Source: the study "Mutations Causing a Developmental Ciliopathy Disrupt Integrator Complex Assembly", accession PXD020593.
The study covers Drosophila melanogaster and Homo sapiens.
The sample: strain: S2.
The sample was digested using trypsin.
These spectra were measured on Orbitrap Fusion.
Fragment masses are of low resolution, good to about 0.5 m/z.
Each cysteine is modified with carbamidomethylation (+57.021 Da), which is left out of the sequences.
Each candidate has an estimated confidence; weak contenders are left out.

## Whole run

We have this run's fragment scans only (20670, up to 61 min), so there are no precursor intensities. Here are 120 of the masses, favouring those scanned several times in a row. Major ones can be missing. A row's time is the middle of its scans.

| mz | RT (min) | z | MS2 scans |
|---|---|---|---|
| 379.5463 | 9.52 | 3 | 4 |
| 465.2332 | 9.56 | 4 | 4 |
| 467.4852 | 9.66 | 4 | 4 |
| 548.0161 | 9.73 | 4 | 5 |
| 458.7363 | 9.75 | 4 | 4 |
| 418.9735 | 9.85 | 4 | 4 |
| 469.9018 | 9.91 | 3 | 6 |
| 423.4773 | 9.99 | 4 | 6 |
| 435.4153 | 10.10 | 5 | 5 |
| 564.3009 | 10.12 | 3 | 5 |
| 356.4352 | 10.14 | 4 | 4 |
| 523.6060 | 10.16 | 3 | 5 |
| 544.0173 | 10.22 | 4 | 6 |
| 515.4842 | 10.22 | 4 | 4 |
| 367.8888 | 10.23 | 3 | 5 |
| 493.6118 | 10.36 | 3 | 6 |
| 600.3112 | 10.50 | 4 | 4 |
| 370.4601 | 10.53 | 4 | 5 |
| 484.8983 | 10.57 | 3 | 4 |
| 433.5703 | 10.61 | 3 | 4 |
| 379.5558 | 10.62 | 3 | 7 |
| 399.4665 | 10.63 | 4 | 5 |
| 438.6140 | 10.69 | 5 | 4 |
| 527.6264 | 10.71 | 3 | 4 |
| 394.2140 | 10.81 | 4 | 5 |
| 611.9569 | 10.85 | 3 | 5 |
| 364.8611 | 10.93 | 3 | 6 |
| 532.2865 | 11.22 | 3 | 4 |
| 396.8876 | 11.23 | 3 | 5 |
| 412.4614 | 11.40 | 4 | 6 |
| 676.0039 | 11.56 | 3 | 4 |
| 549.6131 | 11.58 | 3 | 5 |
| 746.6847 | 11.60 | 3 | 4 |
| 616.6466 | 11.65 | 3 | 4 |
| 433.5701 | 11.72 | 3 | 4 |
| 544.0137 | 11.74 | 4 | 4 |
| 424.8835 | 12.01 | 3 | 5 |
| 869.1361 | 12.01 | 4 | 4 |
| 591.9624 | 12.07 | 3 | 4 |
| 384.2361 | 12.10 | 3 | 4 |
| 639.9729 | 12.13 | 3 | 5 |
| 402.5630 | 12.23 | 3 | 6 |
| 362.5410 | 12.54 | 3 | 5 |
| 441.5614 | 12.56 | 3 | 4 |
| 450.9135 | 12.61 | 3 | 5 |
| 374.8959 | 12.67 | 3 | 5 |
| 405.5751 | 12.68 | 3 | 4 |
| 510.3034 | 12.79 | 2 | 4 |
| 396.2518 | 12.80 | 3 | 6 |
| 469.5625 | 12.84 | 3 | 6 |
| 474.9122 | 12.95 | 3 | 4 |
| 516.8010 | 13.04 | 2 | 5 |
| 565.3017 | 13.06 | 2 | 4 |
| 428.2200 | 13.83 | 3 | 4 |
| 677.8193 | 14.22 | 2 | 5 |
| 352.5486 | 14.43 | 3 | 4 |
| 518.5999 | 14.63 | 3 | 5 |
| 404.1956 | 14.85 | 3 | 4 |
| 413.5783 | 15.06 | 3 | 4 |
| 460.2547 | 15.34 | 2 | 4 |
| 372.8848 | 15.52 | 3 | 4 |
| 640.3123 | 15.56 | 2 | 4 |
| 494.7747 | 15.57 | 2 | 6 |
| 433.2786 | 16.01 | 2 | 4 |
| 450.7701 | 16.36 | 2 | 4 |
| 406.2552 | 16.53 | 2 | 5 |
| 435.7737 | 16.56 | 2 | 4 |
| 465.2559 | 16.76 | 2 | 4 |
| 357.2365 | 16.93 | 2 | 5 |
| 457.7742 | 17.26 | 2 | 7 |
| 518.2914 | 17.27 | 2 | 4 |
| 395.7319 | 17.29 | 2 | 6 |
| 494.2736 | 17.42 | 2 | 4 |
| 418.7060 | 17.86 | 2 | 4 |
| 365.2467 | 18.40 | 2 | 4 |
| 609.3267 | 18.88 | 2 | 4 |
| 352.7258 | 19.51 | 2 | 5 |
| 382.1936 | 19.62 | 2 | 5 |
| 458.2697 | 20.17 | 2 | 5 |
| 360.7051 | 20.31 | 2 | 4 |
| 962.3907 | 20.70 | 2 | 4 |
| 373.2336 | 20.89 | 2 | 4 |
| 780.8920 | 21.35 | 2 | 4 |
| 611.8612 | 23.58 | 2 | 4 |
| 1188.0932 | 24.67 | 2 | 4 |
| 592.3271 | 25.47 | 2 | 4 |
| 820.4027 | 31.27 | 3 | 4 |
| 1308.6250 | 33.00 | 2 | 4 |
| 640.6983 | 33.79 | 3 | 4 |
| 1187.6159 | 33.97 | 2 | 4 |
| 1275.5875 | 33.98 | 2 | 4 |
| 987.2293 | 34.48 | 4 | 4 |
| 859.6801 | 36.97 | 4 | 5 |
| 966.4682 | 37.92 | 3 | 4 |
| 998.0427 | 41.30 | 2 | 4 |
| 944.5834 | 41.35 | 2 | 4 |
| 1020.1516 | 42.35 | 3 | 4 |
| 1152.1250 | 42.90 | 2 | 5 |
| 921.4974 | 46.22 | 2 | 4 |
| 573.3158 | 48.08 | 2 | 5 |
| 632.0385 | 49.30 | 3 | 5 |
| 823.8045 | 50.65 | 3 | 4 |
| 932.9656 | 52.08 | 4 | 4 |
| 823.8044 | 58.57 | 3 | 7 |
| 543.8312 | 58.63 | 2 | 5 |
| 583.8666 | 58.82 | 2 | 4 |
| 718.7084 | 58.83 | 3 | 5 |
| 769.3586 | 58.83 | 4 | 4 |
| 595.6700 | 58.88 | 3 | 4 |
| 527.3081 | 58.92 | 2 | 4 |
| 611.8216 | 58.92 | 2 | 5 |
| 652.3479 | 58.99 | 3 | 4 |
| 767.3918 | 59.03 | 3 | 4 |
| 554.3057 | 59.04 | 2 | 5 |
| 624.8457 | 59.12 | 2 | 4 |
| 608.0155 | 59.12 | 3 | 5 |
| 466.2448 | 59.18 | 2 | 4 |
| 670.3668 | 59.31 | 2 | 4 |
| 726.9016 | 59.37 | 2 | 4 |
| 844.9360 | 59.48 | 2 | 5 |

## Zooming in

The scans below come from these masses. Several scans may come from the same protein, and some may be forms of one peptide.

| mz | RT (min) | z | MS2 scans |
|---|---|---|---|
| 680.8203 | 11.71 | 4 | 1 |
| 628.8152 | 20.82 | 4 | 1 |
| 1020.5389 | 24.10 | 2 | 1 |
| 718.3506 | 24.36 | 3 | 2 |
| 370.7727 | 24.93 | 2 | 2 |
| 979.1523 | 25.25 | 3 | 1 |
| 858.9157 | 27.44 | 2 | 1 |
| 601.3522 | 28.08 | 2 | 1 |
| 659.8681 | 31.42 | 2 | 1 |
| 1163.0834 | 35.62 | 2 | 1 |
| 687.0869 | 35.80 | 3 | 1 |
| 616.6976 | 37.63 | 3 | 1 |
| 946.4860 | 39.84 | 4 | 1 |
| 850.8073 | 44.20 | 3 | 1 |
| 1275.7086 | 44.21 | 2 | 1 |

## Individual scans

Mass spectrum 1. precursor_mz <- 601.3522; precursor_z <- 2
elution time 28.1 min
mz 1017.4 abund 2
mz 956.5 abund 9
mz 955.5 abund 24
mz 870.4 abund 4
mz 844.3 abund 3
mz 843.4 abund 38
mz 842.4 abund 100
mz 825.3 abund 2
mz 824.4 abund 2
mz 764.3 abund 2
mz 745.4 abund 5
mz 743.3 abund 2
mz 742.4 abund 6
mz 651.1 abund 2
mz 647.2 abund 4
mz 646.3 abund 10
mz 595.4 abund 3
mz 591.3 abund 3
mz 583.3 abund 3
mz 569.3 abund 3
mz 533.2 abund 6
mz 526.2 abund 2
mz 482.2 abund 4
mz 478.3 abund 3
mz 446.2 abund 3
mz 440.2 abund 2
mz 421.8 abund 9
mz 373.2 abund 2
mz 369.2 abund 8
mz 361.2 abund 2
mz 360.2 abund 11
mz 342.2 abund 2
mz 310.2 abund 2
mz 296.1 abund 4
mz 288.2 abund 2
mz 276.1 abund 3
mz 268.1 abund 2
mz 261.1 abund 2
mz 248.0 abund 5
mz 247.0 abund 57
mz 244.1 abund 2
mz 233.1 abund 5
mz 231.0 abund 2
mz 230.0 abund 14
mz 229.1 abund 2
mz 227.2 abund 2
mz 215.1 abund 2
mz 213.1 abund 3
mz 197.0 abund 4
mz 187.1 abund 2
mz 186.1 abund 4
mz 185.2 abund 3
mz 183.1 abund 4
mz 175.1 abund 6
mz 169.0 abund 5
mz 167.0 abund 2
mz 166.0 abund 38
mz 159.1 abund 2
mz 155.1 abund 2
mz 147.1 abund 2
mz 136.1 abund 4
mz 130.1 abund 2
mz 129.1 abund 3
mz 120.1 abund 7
Labelled peaks:
175.1: y1
276.1: y2
446.2: y4
533.2: y5
646.3: y6
745.4: y7
373.2: y7^2
842.4: y8
421.8: y8^2
955.5: y9
478.3: y9^2
247.0: b2
360.2: b3
824.4: y8-H2O
229.1: b2-H2O
230.0: b2-NH3
342.2: b3-H2O
361.2: b3+i
647.2: y6+i
843.4: y8+i
956.5: y9+i
Possible identities:
1. VM[Oxidation]IPVLSGLTR [0.99]

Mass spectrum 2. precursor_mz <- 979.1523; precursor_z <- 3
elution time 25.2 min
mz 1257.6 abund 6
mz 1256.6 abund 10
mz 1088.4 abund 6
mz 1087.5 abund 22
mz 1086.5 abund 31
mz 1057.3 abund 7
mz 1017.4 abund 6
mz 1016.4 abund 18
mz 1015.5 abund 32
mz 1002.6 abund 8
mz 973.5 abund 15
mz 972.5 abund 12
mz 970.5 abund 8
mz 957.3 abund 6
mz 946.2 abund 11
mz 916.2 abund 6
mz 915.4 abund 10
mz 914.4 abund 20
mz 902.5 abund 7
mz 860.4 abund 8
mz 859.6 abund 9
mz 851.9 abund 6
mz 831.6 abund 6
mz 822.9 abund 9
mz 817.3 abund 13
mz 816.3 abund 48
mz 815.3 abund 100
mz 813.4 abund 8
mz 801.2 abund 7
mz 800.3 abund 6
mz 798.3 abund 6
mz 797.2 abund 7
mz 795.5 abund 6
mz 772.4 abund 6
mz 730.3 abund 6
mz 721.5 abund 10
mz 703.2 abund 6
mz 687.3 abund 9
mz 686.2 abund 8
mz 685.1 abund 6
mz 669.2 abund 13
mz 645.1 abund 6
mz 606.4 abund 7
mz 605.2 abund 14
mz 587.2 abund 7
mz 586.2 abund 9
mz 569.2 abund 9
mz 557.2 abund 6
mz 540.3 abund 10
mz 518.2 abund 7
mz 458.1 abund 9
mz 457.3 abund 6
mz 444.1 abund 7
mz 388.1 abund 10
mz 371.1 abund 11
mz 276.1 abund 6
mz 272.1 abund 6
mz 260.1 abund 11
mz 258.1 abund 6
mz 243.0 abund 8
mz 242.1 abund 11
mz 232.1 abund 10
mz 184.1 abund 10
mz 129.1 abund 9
Labelled peaks:
276.1: y2
518.2: y4
605.2: y5
815.3: y7
914.4: y8
1015.5: y9
1086.5: y10
1256.6: y12
388.1: b3
703.2: b6
946.2: b8
258.1: y2-H2O
242.1: b2-H2O
371.1: b3-NH3
458.1: b4-NH3
586.2: b5-H2O
685.1: b6-H2O
686.2: b6-NH3
800.3: b7-H2O
801.2: b7-NH3
1057.3: b9-NH3
232.1: a2
260.1: b2 or y4^2
606.4: y5+i
816.3: y7+i
915.4: y8+i
1016.4: y9+i
1087.5: y10+i
1257.6: y12+i
Possible identities:
1. QMQSEVDKQMAGGSTTGLATVPLSLEEK [0.90]

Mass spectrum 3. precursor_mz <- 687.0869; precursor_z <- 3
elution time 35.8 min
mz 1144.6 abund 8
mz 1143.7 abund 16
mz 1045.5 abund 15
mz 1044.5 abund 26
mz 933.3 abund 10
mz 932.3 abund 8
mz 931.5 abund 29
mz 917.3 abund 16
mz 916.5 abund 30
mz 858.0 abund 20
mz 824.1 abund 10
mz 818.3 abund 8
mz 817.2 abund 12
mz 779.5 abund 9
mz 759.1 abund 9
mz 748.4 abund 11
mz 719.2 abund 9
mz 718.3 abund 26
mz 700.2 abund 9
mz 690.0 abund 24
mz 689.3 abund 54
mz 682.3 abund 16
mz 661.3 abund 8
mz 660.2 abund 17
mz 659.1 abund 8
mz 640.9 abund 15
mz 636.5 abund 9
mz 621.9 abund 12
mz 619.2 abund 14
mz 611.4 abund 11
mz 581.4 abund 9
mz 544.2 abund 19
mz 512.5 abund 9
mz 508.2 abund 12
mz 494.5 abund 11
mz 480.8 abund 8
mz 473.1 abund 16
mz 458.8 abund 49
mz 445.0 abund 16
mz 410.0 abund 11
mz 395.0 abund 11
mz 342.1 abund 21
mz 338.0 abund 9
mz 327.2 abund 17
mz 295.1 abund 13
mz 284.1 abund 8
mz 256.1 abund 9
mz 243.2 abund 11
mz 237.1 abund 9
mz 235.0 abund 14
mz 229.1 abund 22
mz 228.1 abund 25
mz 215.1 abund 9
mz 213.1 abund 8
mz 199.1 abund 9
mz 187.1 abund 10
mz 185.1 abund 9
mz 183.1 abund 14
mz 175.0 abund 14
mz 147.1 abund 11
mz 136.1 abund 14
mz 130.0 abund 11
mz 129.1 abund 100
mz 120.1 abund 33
Labelled peaks:
175.0: y1
619.2: y5
718.3: y6
931.5: y8
1044.5: y9
1143.7: y10
640.9: y11^2
689.3: y12^2
228.1: b2
327.2: b3
779.5: b7
458.8: b8^2
508.2: b9^2
621.9: b11^2
858.0: y15-H2O^2
916.5: b8 or y16^2
719.2: y6+i
932.3: y8+i
1045.5: y9+i
1144.6: y10+i
Possible identities:
1. VKVELLPHVINVVSMLLR [0.99]

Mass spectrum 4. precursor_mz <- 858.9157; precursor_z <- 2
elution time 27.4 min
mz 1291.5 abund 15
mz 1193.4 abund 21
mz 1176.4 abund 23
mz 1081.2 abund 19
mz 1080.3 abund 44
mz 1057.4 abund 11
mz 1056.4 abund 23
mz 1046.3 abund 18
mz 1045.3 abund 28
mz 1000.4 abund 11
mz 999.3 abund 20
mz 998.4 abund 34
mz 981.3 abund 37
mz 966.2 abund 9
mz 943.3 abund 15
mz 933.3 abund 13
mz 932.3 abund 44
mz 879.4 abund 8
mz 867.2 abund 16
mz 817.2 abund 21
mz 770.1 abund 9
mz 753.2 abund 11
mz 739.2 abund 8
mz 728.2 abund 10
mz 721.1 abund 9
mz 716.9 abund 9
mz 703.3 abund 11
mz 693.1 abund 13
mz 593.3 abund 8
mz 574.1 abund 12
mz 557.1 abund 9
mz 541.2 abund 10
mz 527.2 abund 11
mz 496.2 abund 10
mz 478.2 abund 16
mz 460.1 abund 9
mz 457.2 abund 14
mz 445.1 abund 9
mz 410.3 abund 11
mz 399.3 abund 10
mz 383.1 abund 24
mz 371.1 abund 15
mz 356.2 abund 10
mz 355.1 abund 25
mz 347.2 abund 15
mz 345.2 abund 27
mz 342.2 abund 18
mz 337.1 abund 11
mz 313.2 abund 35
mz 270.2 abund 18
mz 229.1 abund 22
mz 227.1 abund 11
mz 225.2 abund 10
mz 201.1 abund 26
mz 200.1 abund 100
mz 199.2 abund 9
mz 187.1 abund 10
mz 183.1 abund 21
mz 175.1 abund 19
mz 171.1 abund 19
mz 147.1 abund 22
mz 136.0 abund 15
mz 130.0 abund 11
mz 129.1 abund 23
Labelled peaks:
175.1: y1
345.2: y3
460.1: y4
574.1: y5
703.3: y6
817.2: y7
932.3: y8
1045.3: y9
1176.4: y10
1291.5: y11
200.1: b2
313.2: b3
541.2: b5
270.2: y2-H2O
183.1: b2-NH3
933.3: y8+i
1046.3: y9+i
Possible identities:
1. AQILDMIDNENDGIR [0.99]

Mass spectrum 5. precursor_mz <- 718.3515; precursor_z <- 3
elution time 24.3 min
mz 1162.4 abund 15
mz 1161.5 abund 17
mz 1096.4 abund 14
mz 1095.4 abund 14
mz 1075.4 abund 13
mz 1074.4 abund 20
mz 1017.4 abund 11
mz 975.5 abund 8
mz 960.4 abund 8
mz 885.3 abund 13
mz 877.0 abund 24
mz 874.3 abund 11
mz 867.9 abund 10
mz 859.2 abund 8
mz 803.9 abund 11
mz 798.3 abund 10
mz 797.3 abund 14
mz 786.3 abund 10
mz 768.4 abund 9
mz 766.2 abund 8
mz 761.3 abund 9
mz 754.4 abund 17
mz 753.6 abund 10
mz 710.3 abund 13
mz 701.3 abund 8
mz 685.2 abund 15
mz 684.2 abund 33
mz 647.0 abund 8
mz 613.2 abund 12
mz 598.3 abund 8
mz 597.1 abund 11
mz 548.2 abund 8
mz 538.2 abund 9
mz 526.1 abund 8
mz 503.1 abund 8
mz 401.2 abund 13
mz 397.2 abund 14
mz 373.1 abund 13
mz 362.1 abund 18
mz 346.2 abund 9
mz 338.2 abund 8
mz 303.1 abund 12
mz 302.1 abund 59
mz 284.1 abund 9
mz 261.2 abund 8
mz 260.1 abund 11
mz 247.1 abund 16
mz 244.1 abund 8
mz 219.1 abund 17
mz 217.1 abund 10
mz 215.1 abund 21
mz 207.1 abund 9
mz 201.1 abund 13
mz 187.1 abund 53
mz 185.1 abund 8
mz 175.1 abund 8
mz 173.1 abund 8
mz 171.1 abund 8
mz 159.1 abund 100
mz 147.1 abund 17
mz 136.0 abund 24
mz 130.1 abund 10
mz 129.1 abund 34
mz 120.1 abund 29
Labelled peaks:
147.1: y1
260.1: y2
397.2: y3
526.1: y4
684.2: y6
797.3: y7
960.4: y8
1017.4: y9
1074.4: y10
1161.5: y11
503.1: y14^3
803.9: y15^2
877.0: y16^2
187.1: b2
302.1: b3
401.2: b4
548.2: b5
129.1: y1-H2O
867.9: y16-H2O^2
284.1: b3-H2O
159.1: a2
373.1: a4
597.1: b12^2 or y5
120.1: imm(F)
136.0: imm(Y)
685.2: y6+i
1075.4: y10+i
1162.4: y11+i
Possible identities:
1. SVDVFVTDESGGYISAEHIK [0.99]

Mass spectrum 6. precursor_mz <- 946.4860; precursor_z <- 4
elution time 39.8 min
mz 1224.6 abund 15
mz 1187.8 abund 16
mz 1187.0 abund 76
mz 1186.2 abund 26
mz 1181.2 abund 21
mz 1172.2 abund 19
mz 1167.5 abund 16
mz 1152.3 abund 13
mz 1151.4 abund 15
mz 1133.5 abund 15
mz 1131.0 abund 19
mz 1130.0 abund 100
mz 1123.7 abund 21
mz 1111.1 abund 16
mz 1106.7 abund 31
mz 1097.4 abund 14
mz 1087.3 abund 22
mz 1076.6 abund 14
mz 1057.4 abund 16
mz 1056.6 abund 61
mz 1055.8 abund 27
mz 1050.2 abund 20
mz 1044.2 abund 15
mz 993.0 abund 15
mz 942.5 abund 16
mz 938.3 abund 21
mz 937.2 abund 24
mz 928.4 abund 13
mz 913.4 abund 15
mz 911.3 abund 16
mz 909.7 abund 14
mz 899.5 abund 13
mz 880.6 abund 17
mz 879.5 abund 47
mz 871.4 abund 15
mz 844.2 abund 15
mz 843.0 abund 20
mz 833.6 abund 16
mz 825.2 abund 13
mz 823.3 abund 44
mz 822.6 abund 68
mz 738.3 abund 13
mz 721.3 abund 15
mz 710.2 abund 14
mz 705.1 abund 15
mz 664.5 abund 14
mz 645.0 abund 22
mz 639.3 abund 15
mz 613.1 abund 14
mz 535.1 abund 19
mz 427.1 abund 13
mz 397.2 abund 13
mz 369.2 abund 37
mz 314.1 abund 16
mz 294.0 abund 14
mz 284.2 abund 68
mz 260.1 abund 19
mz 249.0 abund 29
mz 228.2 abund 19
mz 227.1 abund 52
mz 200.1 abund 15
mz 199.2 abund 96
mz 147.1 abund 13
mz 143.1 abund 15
Labelled peaks:
147.1: y1
260.1: y2
535.1: y4
721.3: y6
822.6: y7
937.2: y8
1151.4: y10
645.0: y11^2
899.5: y16^2
1172.2: y21^2
1130.0: y31^3
1167.5: y32^3
227.1: b2
284.2: b3
397.2: b4
1133.5: y10-H2O
199.2: a2
369.2: a4
1050.2: b20^2 or y9
1106.7: y20^2 or b21^2
1152.3: y10+i
Possible identities:
1. LLGIGAEFAHQTMAMTPTDILVALHTIDTSVCDIK [0.99]

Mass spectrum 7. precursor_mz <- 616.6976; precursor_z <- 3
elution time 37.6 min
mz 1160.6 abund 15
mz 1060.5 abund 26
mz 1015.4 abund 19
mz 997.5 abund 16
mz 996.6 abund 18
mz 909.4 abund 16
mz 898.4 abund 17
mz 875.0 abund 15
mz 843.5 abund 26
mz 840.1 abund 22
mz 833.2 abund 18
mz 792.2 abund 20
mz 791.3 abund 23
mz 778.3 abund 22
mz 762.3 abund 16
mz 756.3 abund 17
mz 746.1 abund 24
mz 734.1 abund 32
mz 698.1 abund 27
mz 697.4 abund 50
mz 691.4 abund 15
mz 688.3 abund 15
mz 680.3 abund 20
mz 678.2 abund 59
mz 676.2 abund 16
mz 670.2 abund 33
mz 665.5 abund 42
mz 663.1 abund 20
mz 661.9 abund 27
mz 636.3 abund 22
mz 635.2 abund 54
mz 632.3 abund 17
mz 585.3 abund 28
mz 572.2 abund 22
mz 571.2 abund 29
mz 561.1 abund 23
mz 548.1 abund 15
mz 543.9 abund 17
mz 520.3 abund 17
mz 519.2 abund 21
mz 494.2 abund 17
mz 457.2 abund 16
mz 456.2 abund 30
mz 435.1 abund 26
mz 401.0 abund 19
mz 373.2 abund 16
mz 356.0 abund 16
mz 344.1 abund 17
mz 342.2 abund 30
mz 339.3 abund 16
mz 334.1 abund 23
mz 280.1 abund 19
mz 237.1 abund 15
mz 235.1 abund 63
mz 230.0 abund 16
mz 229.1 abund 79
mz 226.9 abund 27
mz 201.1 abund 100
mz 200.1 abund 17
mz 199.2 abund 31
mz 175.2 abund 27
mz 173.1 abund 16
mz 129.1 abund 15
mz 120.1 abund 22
Labelled peaks:
175.2: y1
548.1: y4
635.2: y5
734.1: y6
1060.5: y9
697.4: y12^2
875.0: y15^2
229.1: b2
342.2: b3
1015.4: b9
201.1: a2
636.3: y5+i
Possible identities:
1. VELLPHVINVVSM[Oxidation]LLR [0.99]

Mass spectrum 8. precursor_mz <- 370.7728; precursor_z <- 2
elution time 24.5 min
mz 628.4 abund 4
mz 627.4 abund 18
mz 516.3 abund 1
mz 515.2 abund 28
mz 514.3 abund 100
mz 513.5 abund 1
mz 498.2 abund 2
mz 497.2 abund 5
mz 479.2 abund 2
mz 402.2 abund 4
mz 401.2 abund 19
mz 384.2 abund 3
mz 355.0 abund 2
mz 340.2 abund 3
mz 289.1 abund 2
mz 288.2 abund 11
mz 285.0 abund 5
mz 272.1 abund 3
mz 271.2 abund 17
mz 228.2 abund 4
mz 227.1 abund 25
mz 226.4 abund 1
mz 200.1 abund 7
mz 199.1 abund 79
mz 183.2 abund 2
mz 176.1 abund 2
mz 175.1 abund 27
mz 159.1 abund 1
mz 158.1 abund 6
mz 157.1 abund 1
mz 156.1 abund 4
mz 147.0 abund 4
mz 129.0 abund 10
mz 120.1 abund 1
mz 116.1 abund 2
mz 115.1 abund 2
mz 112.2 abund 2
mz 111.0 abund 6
Labelled peaks: no assignments
Possible identities: none found

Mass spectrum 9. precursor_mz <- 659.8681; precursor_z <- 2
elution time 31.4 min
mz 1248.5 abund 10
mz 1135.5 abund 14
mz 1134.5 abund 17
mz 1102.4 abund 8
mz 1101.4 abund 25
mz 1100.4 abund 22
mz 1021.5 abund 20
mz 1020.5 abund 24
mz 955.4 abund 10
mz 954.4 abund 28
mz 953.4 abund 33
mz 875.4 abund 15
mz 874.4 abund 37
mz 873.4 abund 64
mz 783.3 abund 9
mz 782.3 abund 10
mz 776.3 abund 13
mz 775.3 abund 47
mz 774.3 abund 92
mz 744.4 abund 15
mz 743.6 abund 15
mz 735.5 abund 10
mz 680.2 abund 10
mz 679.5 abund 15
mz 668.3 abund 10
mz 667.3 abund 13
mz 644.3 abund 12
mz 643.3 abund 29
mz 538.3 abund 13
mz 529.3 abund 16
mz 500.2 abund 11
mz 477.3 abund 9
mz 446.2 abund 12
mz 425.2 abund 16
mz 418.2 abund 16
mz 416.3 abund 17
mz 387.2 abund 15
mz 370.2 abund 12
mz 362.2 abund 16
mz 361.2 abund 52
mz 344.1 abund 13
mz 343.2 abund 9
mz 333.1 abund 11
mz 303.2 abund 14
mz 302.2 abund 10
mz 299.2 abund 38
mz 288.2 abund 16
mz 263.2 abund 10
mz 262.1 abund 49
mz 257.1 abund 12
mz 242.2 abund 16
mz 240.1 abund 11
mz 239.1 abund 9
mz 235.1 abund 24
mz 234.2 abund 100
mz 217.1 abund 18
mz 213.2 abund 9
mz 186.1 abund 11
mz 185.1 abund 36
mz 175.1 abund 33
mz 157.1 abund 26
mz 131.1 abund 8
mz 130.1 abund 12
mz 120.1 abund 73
Labelled peaks:
175.1: y1
303.2: y2
416.3: y3
529.3: y4
643.3: y5
774.3: y6
873.4: y7
1020.5: y8
1134.5: y9
185.1: b2
299.2: b3
446.2: b4
418.2: a4
157.1: a2 or y1-H2O
120.1: imm(F)
644.3: y5+i
775.3: y6+i
874.4: y7+i
1135.5: y9+i
Possible identities:
1. LANFVMNLLQR [0.99]

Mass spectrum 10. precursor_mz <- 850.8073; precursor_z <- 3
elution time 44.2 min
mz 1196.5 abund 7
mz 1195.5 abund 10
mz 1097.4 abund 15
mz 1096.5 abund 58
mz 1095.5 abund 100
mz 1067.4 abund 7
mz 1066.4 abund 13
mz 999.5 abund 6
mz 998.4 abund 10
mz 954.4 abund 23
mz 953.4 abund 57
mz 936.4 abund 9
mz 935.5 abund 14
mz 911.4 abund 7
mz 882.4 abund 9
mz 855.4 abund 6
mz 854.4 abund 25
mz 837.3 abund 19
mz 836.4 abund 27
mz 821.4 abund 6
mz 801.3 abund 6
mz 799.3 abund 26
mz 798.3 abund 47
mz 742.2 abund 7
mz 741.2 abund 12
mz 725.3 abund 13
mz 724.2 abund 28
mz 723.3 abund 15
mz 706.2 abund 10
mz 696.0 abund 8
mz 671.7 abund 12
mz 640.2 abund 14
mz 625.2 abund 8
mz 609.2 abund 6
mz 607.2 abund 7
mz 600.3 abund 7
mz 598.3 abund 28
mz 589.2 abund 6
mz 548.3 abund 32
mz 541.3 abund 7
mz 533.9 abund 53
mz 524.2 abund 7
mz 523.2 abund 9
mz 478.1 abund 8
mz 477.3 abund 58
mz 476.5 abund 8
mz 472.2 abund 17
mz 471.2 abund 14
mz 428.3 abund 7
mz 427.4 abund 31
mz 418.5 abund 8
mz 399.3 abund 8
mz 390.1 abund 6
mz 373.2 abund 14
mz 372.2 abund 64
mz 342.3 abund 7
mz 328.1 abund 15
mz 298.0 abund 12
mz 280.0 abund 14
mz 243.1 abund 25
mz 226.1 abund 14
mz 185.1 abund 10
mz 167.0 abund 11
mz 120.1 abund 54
Labelled peaks:
372.2: y3
471.2: y4
600.3: y5
798.3: y7
911.4: y8
998.4: y9
1095.5: y10
548.3: y10^2
541.3: b5
640.2: b6
741.2: b7
854.4: b8
953.4: b9
477.3: b9^2
1066.4: b10
533.9: b10^2
1195.5: b11
598.3: b11^2
671.7: b12^2
523.2: b5-H2O
723.3: b7-H2O
724.2: b7-NH3
836.4: b8-H2O
935.5: b9-H2O
589.2: b11-H2O^2
120.1: imm(F)
373.2: y3+i
725.3: b7-NH3+i
855.4: b8+i
954.4: b9+i
999.5: y9+i
1067.4: b10+i
1096.5: y10+i
1196.5: b11+i
Possible identities:
1. NPETVVTLVLEFLPSLPTEVPQK [0.99]

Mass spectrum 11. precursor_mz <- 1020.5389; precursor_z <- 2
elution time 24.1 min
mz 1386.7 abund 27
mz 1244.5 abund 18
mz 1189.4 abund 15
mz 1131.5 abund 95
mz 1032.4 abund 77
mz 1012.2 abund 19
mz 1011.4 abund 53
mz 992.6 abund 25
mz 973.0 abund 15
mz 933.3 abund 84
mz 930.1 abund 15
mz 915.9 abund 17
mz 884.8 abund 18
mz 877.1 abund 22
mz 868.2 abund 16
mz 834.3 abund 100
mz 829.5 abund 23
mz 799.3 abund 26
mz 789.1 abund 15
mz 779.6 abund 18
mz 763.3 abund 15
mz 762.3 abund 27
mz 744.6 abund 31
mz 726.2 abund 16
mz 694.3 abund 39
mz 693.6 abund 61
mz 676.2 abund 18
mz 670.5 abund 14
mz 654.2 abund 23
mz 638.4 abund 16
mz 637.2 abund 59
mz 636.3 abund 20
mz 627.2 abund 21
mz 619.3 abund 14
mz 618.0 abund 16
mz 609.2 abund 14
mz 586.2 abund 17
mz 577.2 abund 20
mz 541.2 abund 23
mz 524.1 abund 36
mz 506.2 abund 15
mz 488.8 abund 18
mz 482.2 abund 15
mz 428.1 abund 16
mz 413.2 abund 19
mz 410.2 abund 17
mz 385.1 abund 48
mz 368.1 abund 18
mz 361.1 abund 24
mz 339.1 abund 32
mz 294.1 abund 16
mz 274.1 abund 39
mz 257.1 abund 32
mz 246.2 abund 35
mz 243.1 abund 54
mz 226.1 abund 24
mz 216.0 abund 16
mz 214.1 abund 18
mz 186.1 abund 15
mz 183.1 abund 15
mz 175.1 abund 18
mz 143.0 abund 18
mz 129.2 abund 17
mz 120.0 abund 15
Labelled peaks:
175.1: y1
274.1: y2
361.1: y3
762.3: y7
1386.7: y13
693.6: y13^2
541.2: b5
654.2: b6
257.1: y2-NH3
339.1: b3-NH3
410.2: b4-NH3
524.1: b5-NH3
637.2: b6-NH3
214.1: a2
636.3: b6-H2O or y12-H2O^2
1011.4: prec-H2O^2
638.4: b6-NH3+i
763.3: y7+i
Possible identities:
1. QLNANLPPTLTDSQVSSVR [0.90]

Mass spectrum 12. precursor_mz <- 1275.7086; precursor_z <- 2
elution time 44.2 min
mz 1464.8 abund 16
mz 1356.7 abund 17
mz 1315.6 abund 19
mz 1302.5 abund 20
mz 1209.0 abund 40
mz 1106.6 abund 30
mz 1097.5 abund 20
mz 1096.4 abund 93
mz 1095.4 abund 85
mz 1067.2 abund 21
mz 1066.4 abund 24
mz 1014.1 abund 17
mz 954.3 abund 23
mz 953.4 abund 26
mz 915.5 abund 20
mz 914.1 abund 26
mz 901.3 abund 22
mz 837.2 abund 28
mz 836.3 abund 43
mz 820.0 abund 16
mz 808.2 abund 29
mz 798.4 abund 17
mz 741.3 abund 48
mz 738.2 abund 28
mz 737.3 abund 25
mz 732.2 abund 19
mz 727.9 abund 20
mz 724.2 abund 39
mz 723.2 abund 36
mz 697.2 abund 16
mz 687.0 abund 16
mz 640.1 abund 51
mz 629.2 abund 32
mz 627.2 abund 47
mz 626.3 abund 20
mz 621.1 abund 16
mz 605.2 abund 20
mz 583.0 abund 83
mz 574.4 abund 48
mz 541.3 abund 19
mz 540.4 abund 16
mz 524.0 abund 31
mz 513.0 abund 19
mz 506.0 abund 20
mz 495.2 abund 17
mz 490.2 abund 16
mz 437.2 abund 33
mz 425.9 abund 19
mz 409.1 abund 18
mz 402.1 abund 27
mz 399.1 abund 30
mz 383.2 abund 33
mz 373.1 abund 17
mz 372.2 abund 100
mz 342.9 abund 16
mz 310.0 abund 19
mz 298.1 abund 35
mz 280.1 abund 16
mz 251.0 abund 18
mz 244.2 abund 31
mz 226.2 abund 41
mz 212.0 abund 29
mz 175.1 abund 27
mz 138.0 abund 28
Same neutral mass as scan 10, at another charge and at about the same time. The peaks in common include scan 10's b5, b7, b9, b10, y3, y7 and y10.
Labelled peaks:
372.2: y3
798.4: y7
1095.4: y10
212.0: b2
541.3: b5
741.3: b7
953.4: b9
1066.4: b10
724.2: b7-NH3
373.1: y3+i
Possible identities:
1. NPETVVTLVLEFLPSLPTEVPQK [0.90]

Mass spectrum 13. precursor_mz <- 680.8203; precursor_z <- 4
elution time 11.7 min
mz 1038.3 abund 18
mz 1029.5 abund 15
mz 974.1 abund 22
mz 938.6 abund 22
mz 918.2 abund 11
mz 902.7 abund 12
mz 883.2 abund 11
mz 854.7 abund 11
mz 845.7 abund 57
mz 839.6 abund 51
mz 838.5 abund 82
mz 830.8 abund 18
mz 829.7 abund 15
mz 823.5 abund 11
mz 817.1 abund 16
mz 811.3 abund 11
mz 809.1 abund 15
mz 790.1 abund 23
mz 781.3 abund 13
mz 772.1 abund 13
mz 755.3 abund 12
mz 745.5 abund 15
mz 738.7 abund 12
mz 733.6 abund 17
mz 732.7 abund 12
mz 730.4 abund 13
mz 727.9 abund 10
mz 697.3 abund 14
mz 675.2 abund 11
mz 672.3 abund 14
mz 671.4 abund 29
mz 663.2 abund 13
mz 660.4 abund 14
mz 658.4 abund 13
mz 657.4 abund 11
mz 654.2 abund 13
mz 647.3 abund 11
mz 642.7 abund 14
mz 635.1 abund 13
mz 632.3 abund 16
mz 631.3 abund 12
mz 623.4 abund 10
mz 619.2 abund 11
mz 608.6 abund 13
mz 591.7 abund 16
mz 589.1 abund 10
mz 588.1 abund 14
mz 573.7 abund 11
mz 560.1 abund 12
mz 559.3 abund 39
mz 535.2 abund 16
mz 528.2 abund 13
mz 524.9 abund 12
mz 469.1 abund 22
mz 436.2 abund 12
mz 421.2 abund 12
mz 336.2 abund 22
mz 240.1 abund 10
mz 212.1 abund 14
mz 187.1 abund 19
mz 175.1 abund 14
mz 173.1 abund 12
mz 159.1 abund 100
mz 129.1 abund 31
Labelled peaks:
436.2: y4
524.9: y9^2
697.3: y12^2
790.1: y14^2
838.5: y15^2
559.3: y15^3
938.6: y17^2
974.1: y18^2
1038.3: y19^2
845.7: y23^3
187.1: b2
129.1: y1-H2O
647.3: y6-NH3
159.1: a2
Possible identities:
1. SVSDEKQAAEPNAESENRNDLTTSK [0.99]

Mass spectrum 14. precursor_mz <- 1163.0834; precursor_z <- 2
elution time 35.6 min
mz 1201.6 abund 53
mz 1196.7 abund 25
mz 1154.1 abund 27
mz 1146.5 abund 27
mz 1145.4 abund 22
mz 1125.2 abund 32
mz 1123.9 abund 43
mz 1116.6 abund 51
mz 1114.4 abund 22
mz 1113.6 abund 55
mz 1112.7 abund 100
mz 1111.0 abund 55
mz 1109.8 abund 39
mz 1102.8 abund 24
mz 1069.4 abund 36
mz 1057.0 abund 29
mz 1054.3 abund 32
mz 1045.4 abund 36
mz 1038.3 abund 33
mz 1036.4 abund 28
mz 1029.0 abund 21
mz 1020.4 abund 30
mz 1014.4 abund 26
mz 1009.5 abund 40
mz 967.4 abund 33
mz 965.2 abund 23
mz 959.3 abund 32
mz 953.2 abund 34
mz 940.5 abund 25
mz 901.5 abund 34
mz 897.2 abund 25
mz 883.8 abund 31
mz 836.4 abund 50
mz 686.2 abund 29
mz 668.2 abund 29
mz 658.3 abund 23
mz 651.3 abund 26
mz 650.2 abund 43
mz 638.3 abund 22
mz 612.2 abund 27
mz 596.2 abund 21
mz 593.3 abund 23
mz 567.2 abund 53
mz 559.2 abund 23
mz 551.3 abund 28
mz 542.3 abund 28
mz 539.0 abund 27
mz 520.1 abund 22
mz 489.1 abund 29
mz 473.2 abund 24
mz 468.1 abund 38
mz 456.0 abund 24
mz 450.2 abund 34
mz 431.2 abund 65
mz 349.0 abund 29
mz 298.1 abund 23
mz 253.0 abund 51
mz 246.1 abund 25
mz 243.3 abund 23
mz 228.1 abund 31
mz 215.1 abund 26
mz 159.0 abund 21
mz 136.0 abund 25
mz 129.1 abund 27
Labelled peaks:
246.1: y2
431.2: y4
559.2: y5
658.3: y6
901.5: y8
1014.4: y9
253.0: b2
468.1: b4
567.2: b5
668.2: b6
967.4: b8
1038.3: b9
129.1: y1-H2O
228.1: y2-H2O
542.3: y5-NH3
349.0: b3-H2O
650.2: b6-H2O
1020.4: b9-H2O
1154.1: prec-H2O^2
159.0: imm(W)
Possible identities:
1. HDNTVTWLASWIENVQGQVK [0.99]

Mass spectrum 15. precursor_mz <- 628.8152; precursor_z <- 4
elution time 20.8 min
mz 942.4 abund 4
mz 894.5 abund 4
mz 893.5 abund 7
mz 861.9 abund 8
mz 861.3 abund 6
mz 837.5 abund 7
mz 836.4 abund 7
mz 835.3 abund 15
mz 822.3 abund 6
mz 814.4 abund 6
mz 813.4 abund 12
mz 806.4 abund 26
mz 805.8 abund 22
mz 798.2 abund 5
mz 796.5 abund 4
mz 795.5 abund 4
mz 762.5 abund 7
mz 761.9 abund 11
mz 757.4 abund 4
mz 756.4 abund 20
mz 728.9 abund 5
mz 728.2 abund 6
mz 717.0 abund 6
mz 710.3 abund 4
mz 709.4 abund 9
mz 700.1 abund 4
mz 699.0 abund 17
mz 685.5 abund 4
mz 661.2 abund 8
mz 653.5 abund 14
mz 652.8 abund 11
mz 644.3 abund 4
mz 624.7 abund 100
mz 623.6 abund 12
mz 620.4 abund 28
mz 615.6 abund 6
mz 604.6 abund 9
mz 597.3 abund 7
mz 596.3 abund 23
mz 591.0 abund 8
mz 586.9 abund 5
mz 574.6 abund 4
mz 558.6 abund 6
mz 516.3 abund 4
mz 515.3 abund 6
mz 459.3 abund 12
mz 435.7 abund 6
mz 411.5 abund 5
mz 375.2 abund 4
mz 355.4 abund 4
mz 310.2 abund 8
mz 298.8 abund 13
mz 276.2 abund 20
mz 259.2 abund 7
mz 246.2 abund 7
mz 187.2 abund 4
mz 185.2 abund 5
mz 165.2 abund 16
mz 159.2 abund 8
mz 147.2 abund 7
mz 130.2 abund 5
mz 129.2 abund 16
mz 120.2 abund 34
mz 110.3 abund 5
Labelled peaks:
147.2: y1
246.2: y2
661.2: y6
805.8: y14^2
159.2: b2
165.2: b4^2
129.2: y1-H2O
813.4: b8-H2O
624.7: prec-H2O^4
120.2: imm(F)
Possible identities:
1. TGGIQNFIAQEQNYSTVVNDSVK [0.50]

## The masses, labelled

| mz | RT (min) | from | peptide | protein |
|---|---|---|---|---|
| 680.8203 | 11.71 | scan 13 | SVSDEKQAAEPNAESENRNDLTTSK | PPP4R2r |
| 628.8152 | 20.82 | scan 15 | TGGIQNFIAQEQNYSTVVNDSVK (uncertain) | - |
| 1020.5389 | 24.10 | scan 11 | QLNANLPPTLTDSQVSSVR | Sym |
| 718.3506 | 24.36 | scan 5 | SVDVFVTDESGGYISAEHIK | Sym |
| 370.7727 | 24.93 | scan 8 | unknown | - |
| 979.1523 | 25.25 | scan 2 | QMQSEVDKQMAGGSTTGLATVPLSLEEK | Pabp2 |
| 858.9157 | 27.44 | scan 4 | AQILDMIDNENDGIR | Sym |
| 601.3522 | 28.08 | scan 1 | VM[Oxidation]IPVLSGLTR | Sym |
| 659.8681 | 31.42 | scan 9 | LANFVMNLLQR | Sym |
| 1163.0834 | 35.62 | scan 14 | HDNTVTWLASWIENVQGQVK | Top1 |
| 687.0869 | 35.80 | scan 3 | VKVELLPHVINVVSMLLR | Sym |
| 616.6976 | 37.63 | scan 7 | VELLPHVINVVSM[Oxidation]LLR | Sym |
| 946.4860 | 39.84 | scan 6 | LLGIGAEFAHQTMAMTPTDILVALHTIDTSVCDIK | Sym |
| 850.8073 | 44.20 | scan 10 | NPETVVTLVLEFLPSLPTEVPQK | Sym |
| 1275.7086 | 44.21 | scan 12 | NPETVVTLVLEFLPSLPTEVPQK | Sym |

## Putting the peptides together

- Scans 1, 3, 4, 5, 6, 7, 9, 10, 11 and 12: 9 peptides of Symplekin (Sym, Q8MSU4). These scans cover residues 96-113, 160-174, 271-289, 399-421, 890-900, 925-959, 1011-1021 and 1103-1122 of its 1165 residues.